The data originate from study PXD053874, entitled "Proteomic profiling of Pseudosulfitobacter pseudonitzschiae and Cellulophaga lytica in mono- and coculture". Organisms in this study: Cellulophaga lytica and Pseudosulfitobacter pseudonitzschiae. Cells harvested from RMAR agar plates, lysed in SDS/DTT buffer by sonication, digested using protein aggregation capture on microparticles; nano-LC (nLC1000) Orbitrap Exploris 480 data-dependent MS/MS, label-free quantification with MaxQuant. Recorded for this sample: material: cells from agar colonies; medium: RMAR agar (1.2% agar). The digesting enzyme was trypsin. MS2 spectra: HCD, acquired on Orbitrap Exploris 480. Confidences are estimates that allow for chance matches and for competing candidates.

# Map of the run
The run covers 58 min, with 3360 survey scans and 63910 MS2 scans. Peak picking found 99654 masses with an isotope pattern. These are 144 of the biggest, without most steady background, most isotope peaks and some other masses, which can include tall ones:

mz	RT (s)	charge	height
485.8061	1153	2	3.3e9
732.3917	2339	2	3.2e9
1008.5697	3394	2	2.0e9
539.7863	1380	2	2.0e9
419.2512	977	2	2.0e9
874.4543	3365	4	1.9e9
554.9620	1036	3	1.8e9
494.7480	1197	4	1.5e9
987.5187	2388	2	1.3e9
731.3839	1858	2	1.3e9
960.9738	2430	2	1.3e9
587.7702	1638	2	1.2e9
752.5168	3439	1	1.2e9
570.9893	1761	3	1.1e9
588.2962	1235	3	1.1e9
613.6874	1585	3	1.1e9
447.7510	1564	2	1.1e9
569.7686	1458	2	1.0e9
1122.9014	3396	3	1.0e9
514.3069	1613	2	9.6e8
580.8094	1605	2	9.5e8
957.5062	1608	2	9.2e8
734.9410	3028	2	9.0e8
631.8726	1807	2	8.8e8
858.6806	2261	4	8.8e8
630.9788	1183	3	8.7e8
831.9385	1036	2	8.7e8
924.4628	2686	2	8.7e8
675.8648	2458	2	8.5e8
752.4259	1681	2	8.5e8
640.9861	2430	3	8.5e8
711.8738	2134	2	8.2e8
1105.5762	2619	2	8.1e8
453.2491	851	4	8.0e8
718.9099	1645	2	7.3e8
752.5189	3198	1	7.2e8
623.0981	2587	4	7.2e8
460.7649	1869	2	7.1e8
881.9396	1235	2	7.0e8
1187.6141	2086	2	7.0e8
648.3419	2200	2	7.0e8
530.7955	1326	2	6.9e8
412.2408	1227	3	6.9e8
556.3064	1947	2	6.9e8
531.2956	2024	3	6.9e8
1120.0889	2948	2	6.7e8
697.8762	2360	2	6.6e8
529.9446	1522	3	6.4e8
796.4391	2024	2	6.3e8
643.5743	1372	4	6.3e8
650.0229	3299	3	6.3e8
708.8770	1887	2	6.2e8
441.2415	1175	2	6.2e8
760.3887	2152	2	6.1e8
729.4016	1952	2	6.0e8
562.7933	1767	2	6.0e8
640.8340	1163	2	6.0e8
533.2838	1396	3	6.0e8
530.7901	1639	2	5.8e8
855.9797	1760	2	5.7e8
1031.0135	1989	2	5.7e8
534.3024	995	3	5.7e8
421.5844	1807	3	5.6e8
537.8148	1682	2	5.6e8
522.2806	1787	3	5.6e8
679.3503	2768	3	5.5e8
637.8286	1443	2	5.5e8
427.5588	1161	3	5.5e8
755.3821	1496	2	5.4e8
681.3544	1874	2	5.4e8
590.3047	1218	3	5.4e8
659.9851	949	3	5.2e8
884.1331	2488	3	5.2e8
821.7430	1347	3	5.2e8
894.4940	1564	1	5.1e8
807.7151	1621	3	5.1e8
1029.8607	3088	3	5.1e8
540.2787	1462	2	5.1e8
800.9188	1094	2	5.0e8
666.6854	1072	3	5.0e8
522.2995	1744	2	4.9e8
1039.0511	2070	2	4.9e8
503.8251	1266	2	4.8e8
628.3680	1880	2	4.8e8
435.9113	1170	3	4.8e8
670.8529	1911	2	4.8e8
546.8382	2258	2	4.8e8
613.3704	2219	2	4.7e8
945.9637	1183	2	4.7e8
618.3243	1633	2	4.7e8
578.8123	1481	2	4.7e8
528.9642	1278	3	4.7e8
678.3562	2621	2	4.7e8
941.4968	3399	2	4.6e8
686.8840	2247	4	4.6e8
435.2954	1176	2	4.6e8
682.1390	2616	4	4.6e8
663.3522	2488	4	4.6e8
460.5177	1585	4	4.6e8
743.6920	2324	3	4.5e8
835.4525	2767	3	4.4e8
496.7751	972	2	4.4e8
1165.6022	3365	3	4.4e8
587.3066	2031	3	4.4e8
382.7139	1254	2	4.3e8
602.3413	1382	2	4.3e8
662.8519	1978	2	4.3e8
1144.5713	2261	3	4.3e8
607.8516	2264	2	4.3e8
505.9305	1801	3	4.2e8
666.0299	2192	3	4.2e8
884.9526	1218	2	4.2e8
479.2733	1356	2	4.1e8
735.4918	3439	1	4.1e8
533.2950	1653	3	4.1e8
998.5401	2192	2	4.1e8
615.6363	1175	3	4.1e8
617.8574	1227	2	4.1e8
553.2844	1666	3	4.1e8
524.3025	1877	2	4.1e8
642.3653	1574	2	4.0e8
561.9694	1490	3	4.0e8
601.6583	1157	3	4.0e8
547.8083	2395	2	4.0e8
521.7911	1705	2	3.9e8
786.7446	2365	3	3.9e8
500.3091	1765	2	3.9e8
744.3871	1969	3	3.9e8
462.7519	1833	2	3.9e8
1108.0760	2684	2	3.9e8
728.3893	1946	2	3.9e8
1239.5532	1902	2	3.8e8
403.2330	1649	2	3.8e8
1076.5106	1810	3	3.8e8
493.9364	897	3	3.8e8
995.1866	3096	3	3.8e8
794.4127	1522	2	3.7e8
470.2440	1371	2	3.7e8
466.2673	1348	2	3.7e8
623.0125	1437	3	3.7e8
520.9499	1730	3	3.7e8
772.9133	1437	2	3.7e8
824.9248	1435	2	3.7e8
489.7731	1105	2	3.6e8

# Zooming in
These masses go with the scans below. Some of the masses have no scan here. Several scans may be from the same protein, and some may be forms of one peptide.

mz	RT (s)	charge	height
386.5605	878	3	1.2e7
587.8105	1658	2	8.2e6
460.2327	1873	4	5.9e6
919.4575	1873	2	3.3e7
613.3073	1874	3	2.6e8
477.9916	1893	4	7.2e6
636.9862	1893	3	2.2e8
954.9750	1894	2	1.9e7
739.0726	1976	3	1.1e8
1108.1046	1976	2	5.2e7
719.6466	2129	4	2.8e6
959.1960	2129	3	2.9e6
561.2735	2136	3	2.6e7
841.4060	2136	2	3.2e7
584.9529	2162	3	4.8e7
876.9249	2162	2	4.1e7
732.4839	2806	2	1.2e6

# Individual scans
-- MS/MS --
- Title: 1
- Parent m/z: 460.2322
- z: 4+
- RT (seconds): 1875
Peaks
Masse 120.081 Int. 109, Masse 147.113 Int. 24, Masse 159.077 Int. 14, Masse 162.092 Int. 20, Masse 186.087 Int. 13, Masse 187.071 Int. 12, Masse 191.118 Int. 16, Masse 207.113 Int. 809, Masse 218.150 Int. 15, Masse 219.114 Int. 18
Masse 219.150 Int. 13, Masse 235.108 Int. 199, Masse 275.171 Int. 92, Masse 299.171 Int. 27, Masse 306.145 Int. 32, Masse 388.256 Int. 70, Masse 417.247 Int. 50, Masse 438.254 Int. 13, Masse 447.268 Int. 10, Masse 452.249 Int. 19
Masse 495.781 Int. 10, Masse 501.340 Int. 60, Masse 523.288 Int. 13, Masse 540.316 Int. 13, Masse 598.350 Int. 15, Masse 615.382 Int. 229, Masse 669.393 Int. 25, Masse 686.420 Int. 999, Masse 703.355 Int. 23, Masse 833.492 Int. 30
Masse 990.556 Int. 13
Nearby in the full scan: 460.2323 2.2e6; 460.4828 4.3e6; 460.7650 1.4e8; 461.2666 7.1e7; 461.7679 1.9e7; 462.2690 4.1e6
Assignment: GEFVYDHPFLWGSKR
Reliability: good, 85%
Next best: another sequence or form [speculative, 15%]
Protein: cytochrome-c oxidase (Celly_2050, F0RE97)
Annotation: 120.081 F immonium, 159.077 a2, 187.071 b2, 306.145 a3, 447.268 y4, 495.781 y8^2, 703.355 y11^2, 990.556 y8

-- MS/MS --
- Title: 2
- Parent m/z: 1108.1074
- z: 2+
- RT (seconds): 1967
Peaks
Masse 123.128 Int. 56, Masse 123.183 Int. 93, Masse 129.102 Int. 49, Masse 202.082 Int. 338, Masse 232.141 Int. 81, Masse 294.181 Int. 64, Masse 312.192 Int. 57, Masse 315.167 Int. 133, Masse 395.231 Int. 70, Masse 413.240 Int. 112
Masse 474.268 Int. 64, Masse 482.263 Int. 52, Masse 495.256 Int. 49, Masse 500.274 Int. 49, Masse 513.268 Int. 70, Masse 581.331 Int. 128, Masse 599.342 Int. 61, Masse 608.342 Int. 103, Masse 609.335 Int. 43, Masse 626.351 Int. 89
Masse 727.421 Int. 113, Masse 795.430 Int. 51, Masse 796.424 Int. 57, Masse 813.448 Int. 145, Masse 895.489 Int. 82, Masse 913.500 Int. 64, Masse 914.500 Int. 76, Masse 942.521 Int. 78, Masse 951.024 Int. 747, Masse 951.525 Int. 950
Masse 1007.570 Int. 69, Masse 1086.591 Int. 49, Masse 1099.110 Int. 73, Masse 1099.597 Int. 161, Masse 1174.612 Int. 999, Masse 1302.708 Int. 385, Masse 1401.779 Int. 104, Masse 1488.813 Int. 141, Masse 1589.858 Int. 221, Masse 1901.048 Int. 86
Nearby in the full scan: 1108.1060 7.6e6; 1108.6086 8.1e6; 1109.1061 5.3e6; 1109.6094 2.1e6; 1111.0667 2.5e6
Assignment: SNIPTITSVKPYTPLELEGR
Reliability: firm, 99%
Protein: cytochrome-c oxidase (Celly_2050, F0RE97)
Annotation: 202.082 b2, 232.141 y2, 294.181 int(IPT-18), 312.192 int(IPT), 315.167 b3, 413.240 int(PTIT), 474.268 y4, 495.256 b5-18, 500.274 int(PTITS), 513.268 b5, 599.342 int(PTITSV), 608.342 b6-18, 626.351 b6, 795.430 y14^2, 796.424 b8-18, 813.448 y7, 895.489 b9-18, 913.500 b9, 914.500 y8, 951.024 y17^2, 951.525 y17^2 isotope, 1007.570 y18^2, 1099.597 precursor-17^2, 1174.612 y10, 1302.708 y11, 1401.779 y12, 1488.813 y13, 1589.858 y14, 1901.048 y17

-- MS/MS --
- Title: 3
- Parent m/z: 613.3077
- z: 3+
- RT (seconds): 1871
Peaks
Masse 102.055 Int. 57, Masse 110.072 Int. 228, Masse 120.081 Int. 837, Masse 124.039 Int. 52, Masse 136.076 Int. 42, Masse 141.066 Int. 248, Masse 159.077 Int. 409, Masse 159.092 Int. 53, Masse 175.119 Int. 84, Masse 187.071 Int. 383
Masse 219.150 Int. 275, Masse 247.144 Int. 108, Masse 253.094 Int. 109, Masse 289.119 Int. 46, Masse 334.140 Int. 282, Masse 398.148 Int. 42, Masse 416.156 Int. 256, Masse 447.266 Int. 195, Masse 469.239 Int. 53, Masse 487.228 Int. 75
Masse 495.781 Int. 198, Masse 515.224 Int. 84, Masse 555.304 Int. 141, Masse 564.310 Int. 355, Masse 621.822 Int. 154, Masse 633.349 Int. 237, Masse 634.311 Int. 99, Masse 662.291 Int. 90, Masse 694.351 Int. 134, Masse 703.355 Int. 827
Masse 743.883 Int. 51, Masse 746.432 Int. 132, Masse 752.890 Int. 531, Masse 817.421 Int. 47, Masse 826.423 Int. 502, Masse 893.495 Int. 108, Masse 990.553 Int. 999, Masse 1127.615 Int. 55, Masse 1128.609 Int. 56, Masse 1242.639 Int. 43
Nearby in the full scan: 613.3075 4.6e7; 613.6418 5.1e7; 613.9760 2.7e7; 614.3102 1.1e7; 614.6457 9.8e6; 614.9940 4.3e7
Same neutral mass as scan 1, in a different charge state and at about the same time. Shared peaks include scan 1's b2, y4, y8, y8^2 and y11^2.
Assignment: GEFVYDHPFLWGSKR
Reliability: firm, 99%
Protein: cytochrome-c oxidase (Celly_2050, F0RE97)
Annotation: 102.055 E immonium, 110.072 H immonium, 120.081 F immonium, 136.076 Y immonium, 159.077 a2, 159.092 W immonium, 175.119 y1, 187.071 b2, 219.150 int(FV-28), 247.144 int(FV), 253.094 int(DH), 334.140 b3, 416.156 int(YDH), 447.266 y4, 495.781 y8^2, 515.224 int(VYDH), 555.304 y9-18^2, 564.310 y9^2, 621.822 y10^2, 633.349 y5, 694.351 y11-18^2, 703.355 y11^2, 743.883 y12-18^2, 746.432 y6, 752.890 y12^2, 817.421 y13-18^2, 826.423 y13^2, 893.495 y7, 990.553 y8, 1127.615 y9, 1128.609 y9 isotope, 1242.639 y10

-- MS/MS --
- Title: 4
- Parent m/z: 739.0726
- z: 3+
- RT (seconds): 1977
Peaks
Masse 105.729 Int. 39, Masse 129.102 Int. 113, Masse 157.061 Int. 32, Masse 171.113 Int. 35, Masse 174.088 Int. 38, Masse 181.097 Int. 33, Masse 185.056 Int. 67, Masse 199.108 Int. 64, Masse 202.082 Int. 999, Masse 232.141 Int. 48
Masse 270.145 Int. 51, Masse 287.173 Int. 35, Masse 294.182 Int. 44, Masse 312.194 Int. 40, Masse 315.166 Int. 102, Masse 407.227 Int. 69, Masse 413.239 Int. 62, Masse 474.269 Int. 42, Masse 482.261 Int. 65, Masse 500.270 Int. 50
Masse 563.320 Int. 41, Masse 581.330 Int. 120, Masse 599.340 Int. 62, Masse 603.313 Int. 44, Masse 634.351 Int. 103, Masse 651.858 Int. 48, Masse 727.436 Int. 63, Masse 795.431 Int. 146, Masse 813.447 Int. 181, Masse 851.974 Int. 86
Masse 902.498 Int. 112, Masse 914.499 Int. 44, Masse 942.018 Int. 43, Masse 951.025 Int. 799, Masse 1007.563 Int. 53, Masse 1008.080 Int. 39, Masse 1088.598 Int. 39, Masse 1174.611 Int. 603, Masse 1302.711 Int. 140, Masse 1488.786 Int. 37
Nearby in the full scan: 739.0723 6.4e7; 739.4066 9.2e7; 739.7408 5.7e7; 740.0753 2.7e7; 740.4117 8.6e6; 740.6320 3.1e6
Same neutral mass as scan 2, at another charge and at about the same time. Recurring here: that scan's y4, y7, y8, y10, y11, y14^2, y17^2 and y18^2.
Assignment: SNIPTITSVKPYTPLELEGR
Reliability: firm, 99%
Protein: cytochrome-c oxidase (Celly_2050, F0RE97)
Annotation: 171.113 int(PT-28), 174.088 a2, 181.097 y3^2, 185.056 b2-17, 199.108 int(PT), 202.082 b2, 232.141 y2, 287.173 a3, 294.182 int(IPT-18), 312.194 int(IPT), 315.166 b3, 407.227 y7^2, 413.239 int(PTIT), 474.269 y4, 500.270 int(PTITS), 599.340 int(PTITSV), 603.313 y5, 634.351 y17^3, 651.858 y11^2, 795.431 y14^2, 813.447 y7, 851.974 y15^2, 902.498 y16^2, 914.499 y8, 942.018 y17-18^2, 951.025 y17^2, 1007.563 y18^2, 1174.611 y10, 1302.711 y11

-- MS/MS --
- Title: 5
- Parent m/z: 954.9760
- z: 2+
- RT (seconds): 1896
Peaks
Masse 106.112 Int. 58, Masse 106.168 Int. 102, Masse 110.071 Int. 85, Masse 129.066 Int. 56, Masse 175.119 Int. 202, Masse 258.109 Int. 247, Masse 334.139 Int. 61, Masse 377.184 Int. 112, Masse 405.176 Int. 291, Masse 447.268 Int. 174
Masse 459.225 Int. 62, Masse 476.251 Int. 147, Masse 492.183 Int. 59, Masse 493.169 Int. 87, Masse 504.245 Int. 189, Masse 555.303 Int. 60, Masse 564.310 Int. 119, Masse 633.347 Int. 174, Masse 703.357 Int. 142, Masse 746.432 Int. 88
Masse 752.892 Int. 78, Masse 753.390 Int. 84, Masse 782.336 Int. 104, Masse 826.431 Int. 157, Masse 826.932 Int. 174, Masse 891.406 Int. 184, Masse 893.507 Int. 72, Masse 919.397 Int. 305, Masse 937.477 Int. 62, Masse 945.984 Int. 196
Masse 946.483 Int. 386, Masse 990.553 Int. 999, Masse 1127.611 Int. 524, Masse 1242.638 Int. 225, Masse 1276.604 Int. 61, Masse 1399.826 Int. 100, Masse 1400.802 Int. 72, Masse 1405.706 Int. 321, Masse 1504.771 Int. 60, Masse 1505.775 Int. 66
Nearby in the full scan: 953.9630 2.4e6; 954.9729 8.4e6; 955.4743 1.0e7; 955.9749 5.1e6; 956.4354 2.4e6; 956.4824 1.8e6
Compared with scan 3, this peptide measures about 71.04 Da heavier. Recurring here: scan 3's y7, y8, y9, y9^2, y10, y11^2, y12^2 and y13^2. Moved by the same mass: that scan's b2 to 258.109 (b3 here), b3 to 405.176 (b4 here).
Assignment: AGEFVYDHPFLWGSKR
Reliability: firm, 99%
Protein: cytochrome-c oxidase (Celly_2050, F0RE97)
Annotation: 110.071 H immonium, 129.066 b2, 175.119 y1, 258.109 b3, 334.139 int(GEF), 377.184 a4, 405.176 b4, 447.268 y4, 476.251 a5, 504.245 b5, 555.303 y9-18^2, 564.310 y9^2, 633.347 y5, 703.357 y11^2, 746.432 y6, 752.892 y12^2, 753.390 y12^2 isotope, 782.336 b7, 826.431 y13^2, 826.932 y13^2 isotope, 891.406 a8, 893.507 y7, 919.397 b8, 990.553 y8, 1127.611 y9, 1242.638 y10, 1276.604 b11, 1405.706 y11, 1504.771 y12, 1505.775 y12 isotope

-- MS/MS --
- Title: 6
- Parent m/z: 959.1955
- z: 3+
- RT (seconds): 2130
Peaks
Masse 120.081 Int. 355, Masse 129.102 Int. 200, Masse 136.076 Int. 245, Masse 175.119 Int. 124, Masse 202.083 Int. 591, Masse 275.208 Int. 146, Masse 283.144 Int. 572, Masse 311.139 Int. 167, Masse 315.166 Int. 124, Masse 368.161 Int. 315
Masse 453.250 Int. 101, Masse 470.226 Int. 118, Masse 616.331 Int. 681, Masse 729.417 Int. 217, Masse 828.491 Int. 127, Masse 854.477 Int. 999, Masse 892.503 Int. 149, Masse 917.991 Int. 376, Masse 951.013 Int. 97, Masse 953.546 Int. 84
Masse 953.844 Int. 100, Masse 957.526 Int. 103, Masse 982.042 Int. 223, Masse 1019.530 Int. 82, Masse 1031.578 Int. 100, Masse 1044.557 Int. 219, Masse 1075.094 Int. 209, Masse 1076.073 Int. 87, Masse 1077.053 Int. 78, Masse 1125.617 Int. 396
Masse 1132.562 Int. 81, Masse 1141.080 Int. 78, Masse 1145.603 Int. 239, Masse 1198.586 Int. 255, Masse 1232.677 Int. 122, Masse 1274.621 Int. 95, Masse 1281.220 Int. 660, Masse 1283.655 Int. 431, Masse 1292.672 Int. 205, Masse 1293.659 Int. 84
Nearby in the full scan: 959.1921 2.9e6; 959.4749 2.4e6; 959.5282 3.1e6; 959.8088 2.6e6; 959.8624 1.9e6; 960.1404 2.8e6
Against scan 2, this peptide measures about 660.36 Da heavier. Shared peaks include scan 2's b2 and b3. Moved by the same mass, divided by the ion's charge: scan 2's y2 to 892.503 (y7 here), y14^2 to 1125.617 (y19^2 here), y17^2 to 1281.220 (y22^2 here).
Assignment: SNIPTITSVKPYTPLELEGRDLYIR
Reliability: good, 90%
Protein: cytochrome-c oxidase (Celly_2050, F0RE97)
Annotation: 136.076 Y immonium, 175.119 y1, 202.083 b2, 315.166 b3, 854.477 y22^3, 892.503 y7, 917.991 y15^2, 982.042 y16^2, 1031.578 y17^2, 1075.094 y18^2, 1125.617 y19^2, 1232.677 y21^2, 1281.220 y22^2

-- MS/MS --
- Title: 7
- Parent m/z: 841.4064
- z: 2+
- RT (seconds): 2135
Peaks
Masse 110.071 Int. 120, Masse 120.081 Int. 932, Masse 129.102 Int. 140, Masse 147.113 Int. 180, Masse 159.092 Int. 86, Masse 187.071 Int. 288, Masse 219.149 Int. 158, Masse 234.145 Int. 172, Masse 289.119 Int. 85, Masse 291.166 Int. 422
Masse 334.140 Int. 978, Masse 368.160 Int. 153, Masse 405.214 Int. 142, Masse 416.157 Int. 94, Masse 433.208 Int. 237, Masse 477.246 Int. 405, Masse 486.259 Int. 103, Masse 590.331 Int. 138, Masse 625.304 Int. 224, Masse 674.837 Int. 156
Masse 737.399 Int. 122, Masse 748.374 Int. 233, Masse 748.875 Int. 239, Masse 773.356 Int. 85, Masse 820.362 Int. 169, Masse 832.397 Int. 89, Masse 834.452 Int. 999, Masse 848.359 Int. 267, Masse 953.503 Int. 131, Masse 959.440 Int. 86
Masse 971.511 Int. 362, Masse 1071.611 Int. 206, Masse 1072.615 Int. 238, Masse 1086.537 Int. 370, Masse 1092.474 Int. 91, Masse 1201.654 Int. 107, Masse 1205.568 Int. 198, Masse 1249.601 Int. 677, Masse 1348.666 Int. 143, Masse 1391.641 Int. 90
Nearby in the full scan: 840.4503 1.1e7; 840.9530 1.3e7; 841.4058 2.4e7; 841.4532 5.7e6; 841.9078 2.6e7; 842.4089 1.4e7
Against scan 1, the neutral mass is about 156.10 Da lighter. Shared peaks include that scan's b2. Shifted by that mass, divided by the ion's charge: that scan's y4 to 291.166 (y3 here), y8 to 834.452 (y7 here), y11^2 to 625.304 (y10^2 here).
Assignment: GEFVYDHPFLWGSK
Reliability: firm, 99%
Protein: cytochrome-c oxidase (Celly_2050, F0RE97)
Annotation: 110.071 H immonium, 120.081 F immonium, 129.102 y1-18, 147.113 y1, 159.092 W immonium, 187.071 b2, 234.145 y2, 291.166 y3, 334.140 b3, 405.214 a4, 416.157 int(YDH), 433.208 b4, 477.246 y4, 486.259 y8^2, 590.331 y5, 625.304 y10^2, 674.837 y11^2, 737.399 y6, 748.374 y12^2, 748.875 y12^2 isotope, 820.362 a7, 832.397 precursor-18^2, 834.452 y7, 848.359 b7, 953.503 y8-18, 971.511 y8, 1086.537 y9, 1092.474 b9, 1205.568 b10, 1249.601 y10, 1348.666 y11, 1391.641 b11

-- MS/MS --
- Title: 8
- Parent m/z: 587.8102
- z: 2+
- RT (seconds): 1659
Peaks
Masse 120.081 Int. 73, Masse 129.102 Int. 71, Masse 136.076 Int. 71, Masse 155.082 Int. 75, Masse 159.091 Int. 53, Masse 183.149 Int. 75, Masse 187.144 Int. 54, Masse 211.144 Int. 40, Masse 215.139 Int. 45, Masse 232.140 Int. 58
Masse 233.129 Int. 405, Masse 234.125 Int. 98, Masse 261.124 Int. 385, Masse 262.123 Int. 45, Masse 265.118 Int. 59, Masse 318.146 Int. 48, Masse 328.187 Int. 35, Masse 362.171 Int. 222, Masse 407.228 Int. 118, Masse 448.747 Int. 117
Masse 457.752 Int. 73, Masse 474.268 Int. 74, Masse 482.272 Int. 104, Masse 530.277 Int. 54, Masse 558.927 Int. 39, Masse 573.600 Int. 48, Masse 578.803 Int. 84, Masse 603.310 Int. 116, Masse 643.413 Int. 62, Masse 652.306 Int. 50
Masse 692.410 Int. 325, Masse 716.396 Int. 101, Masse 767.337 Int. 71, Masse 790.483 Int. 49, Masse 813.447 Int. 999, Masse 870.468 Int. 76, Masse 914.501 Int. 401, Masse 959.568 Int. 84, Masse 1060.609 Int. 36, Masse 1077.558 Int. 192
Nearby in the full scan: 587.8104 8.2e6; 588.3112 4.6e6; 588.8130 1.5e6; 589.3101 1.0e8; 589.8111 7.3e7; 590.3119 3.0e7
Against scan 4, this peptide measures about 1040.59 Da lighter. The peaks in common include that scan's y2, y4, y5, y7, y7^2 and y8.
Assignment: PYTPLELEGR
Reliability: firm, 99%
Protein: cytochrome-c oxidase (Celly_2050, F0RE97)
Annotation: 136.076 Y immonium, 183.149 int(PL-28), 211.144 int(PL), 232.140 y2, 233.129 a2, 261.124 b2, 265.118 int(YT), 362.171 b3, 407.228 y7^2, 448.747 y8-18^2, 457.752 y8^2, 474.268 y4, 530.277 y9-18^2, 578.803 precursor-18^2, 603.310 y5, 716.396 y6, 813.447 y7, 914.501 y8, 1077.558 y9

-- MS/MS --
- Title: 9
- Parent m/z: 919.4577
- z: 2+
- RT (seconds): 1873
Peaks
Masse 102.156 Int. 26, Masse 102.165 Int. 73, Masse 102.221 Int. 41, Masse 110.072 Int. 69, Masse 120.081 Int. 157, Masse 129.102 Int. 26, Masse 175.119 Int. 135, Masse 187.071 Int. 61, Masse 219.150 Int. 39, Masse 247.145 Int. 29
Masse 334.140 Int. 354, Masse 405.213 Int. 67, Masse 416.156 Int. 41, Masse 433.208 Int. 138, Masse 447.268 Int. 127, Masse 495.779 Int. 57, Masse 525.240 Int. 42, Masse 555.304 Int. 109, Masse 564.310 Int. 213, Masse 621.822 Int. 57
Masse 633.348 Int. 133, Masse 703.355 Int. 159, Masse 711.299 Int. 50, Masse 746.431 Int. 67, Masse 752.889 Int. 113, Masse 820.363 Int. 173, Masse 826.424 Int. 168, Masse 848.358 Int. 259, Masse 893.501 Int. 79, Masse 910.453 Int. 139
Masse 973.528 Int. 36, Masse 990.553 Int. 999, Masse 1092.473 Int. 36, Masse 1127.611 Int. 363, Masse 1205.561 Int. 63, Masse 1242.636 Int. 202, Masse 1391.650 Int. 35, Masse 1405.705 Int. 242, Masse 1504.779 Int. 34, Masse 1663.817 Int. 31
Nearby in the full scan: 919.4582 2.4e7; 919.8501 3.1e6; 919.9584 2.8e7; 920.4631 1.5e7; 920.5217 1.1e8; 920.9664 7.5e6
Same neutral mass as scan 3, in a different charge state and at about the same time. Recurring here: that scan's y8^2, y9, y9^2, y10, y10^2, y11^2, y12^2 and y13^2.
Assignment: GEFVYDHPFLWGSKR
Reliability: firm, 99%
Protein: cytochrome-c oxidase (Celly_2050, F0RE97)
Annotation: 110.072 H immonium, 120.081 F immonium, 175.119 y1, 187.071 b2, 219.150 int(FV-28), 247.145 int(FV), 334.140 b3, 405.213 a4, 416.156 int(YDH), 433.208 b4, 447.268 y4, 495.779 y8^2, 555.304 y9-18^2, 564.310 y9^2, 621.822 y10^2, 633.348 y5, 703.355 y11^2, 711.299 b6, 746.431 y6, 752.889 y12^2, 820.363 a7, 826.424 y13^2, 848.358 b7, 893.501 y7, 910.453 precursor-18^2, 973.528 y8-17, 990.553 y8, 1092.473 b9, 1127.611 y9, 1205.561 b10, 1242.636 y10, 1391.650 b11, 1405.705 y11, 1504.779 y12

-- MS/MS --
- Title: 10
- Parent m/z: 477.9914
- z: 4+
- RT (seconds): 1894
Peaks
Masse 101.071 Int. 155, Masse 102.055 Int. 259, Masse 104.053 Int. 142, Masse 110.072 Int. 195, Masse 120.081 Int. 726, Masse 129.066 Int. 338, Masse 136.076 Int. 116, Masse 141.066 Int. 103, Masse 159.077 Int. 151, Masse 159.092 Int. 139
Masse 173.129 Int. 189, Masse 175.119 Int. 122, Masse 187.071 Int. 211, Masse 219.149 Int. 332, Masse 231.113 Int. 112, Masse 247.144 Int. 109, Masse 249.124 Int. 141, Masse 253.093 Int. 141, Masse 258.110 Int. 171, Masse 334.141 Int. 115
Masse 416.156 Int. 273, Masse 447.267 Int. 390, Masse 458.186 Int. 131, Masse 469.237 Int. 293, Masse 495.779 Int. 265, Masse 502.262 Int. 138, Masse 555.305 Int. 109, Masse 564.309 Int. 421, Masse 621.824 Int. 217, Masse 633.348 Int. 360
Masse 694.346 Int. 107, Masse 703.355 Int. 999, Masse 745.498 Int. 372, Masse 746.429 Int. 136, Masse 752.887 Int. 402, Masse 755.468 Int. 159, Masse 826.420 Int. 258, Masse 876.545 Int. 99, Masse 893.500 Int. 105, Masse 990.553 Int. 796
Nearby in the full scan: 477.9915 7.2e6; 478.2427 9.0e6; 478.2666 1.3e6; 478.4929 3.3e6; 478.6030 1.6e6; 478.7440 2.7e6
Same neutral mass as scan 5, in a different charge state and at about the same time. The peaks in common include that scan's y5, y6, y7, y8, y9^2, y11^2, y12^2 and y13^2.
Assignment: AGEFVYDHPFLWGSKR
Reliability: firm, 99%
Protein: cytochrome-c oxidase (Celly_2050, F0RE97)
Annotation: 101.071 a2, 102.055 E immonium, 110.072 H immonium, 120.081 F immonium, 129.066 b2, 136.076 Y immonium, 159.077 int(GE-28), 159.092 W immonium, 175.119 y1, 187.071 int(GE), 219.149 int(FV-28), 247.144 int(FV), 253.093 int(DH), 258.110 b3, 334.141 int(GEF), 416.156 int(YDH), 447.267 y4, 469.237 y11^3, 495.779 y8^2, 502.262 y12^3, 555.305 y9-18^2, 564.309 y9^2, 621.824 y10^2, 633.348 y5, 694.346 y11-18^2, 703.355 y11^2, 746.429 y6, 752.887 y12^2, 826.420 y13^2, 893.500 y7, 990.553 y8

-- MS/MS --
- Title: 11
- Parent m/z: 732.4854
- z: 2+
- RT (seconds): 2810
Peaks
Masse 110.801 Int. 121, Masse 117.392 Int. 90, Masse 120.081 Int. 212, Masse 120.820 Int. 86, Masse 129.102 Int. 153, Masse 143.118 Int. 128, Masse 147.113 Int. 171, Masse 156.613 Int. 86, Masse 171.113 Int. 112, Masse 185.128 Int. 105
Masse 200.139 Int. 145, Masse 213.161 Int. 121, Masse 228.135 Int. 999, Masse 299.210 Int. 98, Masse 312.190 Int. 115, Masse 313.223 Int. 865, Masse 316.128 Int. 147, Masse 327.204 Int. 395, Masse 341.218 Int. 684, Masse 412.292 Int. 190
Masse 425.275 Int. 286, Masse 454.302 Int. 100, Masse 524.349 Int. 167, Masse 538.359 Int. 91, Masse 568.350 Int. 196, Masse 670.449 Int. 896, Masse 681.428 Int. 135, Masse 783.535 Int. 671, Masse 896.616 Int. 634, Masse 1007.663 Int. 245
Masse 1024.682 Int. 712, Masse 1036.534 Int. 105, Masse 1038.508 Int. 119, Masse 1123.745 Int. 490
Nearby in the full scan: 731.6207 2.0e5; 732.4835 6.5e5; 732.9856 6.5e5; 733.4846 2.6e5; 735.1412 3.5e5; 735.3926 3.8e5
Assignment: IGGIVQIIPTILVK
Reliability: firm, 99%
Protein: cytochrome-c oxidase (Celly_2050, F0RE97)
Annotation: 129.102 y1-18, 143.118 a2, 147.113 y1, 171.113 b2, 200.139 a3, 213.161 int(IV), 228.135 b3, 312.190 int(IPT), 313.223 a4, 327.204 int(GGIV), 341.218 b4, 425.275 int(IIPT), 454.302 int(IVQI), 568.350 b6, 670.449 y6, 681.428 b7, 783.535 y7, 896.616 y8, 1024.682 y9, 1123.745 y10

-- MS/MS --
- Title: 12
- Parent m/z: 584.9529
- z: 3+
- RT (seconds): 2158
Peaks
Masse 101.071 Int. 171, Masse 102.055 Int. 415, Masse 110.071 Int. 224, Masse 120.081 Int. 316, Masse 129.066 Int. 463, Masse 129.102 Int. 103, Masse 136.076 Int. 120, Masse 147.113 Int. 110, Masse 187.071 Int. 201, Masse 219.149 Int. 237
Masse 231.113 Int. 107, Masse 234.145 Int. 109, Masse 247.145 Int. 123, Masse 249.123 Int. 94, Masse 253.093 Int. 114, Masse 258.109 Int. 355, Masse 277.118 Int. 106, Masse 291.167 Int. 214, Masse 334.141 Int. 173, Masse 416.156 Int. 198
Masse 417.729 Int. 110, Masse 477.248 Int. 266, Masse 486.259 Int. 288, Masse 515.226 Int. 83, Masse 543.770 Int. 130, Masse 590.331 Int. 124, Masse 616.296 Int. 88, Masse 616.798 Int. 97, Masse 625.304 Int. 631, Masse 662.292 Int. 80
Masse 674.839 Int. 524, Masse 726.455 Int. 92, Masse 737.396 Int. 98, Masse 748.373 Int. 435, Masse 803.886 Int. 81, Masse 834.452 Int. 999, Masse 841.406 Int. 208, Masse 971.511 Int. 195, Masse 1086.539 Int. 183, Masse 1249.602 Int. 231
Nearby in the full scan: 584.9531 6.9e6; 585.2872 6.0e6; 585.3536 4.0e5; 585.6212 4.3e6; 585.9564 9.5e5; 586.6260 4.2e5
Relative to scan 7, this peptide measures about 71.04 Da heavier. The peaks in common include scan 7's y7, y8, y8^2, y9, y10, y10^2, y11^2 and y12^2. Moved by the same mass: scan 7's b2 to 258.109 (b3 here).
Assignment: AGEFVYDHPFLWGSK
Reliability: firm, 99%
Protein: cytochrome-c oxidase (Celly_2050, F0RE97)
Annotation: 101.071 a2, 102.055 E immonium, 110.071 H immonium, 120.081 F immonium, 129.066 b2, 129.102 y1-18, 136.076 Y immonium, 147.113 y1, 187.071 int(GE), 219.149 int(FV-28), 234.145 y2, 247.145 int(FV), 249.123 int(EF-28), 253.093 int(DH), 258.109 b3, 277.118 int(EF), 291.167 y3, 334.141 int(GEF), 416.156 int(YDH), 417.729 y7^2, 477.248 y4, 486.259 y8^2, 515.226 int(VYDH), 543.770 y9^2, 590.331 y5, 616.296 y10-18^2, 616.798 y10-18^2 isotope, 625.304 y10^2, 674.839 y11^2, 737.396 y6, 748.373 y12^2, 803.886 y13-18^2, 834.452 y7, 841.406 y14^2, 971.511 y8, 1086.539 y9, 1249.602 y10

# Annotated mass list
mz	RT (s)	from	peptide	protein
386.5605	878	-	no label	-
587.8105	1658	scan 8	PYTPLELEGR	cytochrome-c oxidase (F0RE97)
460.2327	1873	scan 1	GEFVYDHPFLWGSKR	cytochrome-c oxidase (F0RE97)
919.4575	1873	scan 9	GEFVYDHPFLWGSKR	cytochrome-c oxidase (F0RE97)
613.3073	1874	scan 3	GEFVYDHPFLWGSKR	cytochrome-c oxidase (F0RE97)
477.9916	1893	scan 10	AGEFVYDHPFLWGSKR	cytochrome-c oxidase (F0RE97)
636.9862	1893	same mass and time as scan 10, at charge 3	AGEFVYDHPFLWGSKR	cytochrome-c oxidase (F0RE97)
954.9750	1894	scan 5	AGEFVYDHPFLWGSKR	cytochrome-c oxidase (F0RE97)
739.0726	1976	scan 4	SNIPTITSVKPYTPLELEGR	cytochrome-c oxidase (F0RE97)
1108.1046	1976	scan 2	SNIPTITSVKPYTPLELEGR	cytochrome-c oxidase (F0RE97)
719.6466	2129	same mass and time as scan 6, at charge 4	SNIPTITSVKPYTPLELEGRDLYIR	cytochrome-c oxidase (F0RE97)
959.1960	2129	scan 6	SNIPTITSVKPYTPLELEGRDLYIR	cytochrome-c oxidase (F0RE97)
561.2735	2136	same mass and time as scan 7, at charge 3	GEFVYDHPFLWGSK	cytochrome-c oxidase (F0RE97)
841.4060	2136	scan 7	GEFVYDHPFLWGSK	cytochrome-c oxidase (F0RE97)
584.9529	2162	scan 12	AGEFVYDHPFLWGSK	cytochrome-c oxidase (F0RE97)
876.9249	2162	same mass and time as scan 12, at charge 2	AGEFVYDHPFLWGSK	cytochrome-c oxidase (F0RE97)
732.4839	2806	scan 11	IGGIVQIIPTILVK	cytochrome-c oxidase (F0RE97)

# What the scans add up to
- Scans 1, 2, 3, 4, 5, 6, 7, 8, 9, 10, 11 and 12: 8 peptides of cytochrome-c oxidase (Celly_2050, F0RE97). These scans cover residues 508-546 and 573-588 of its 732 residues.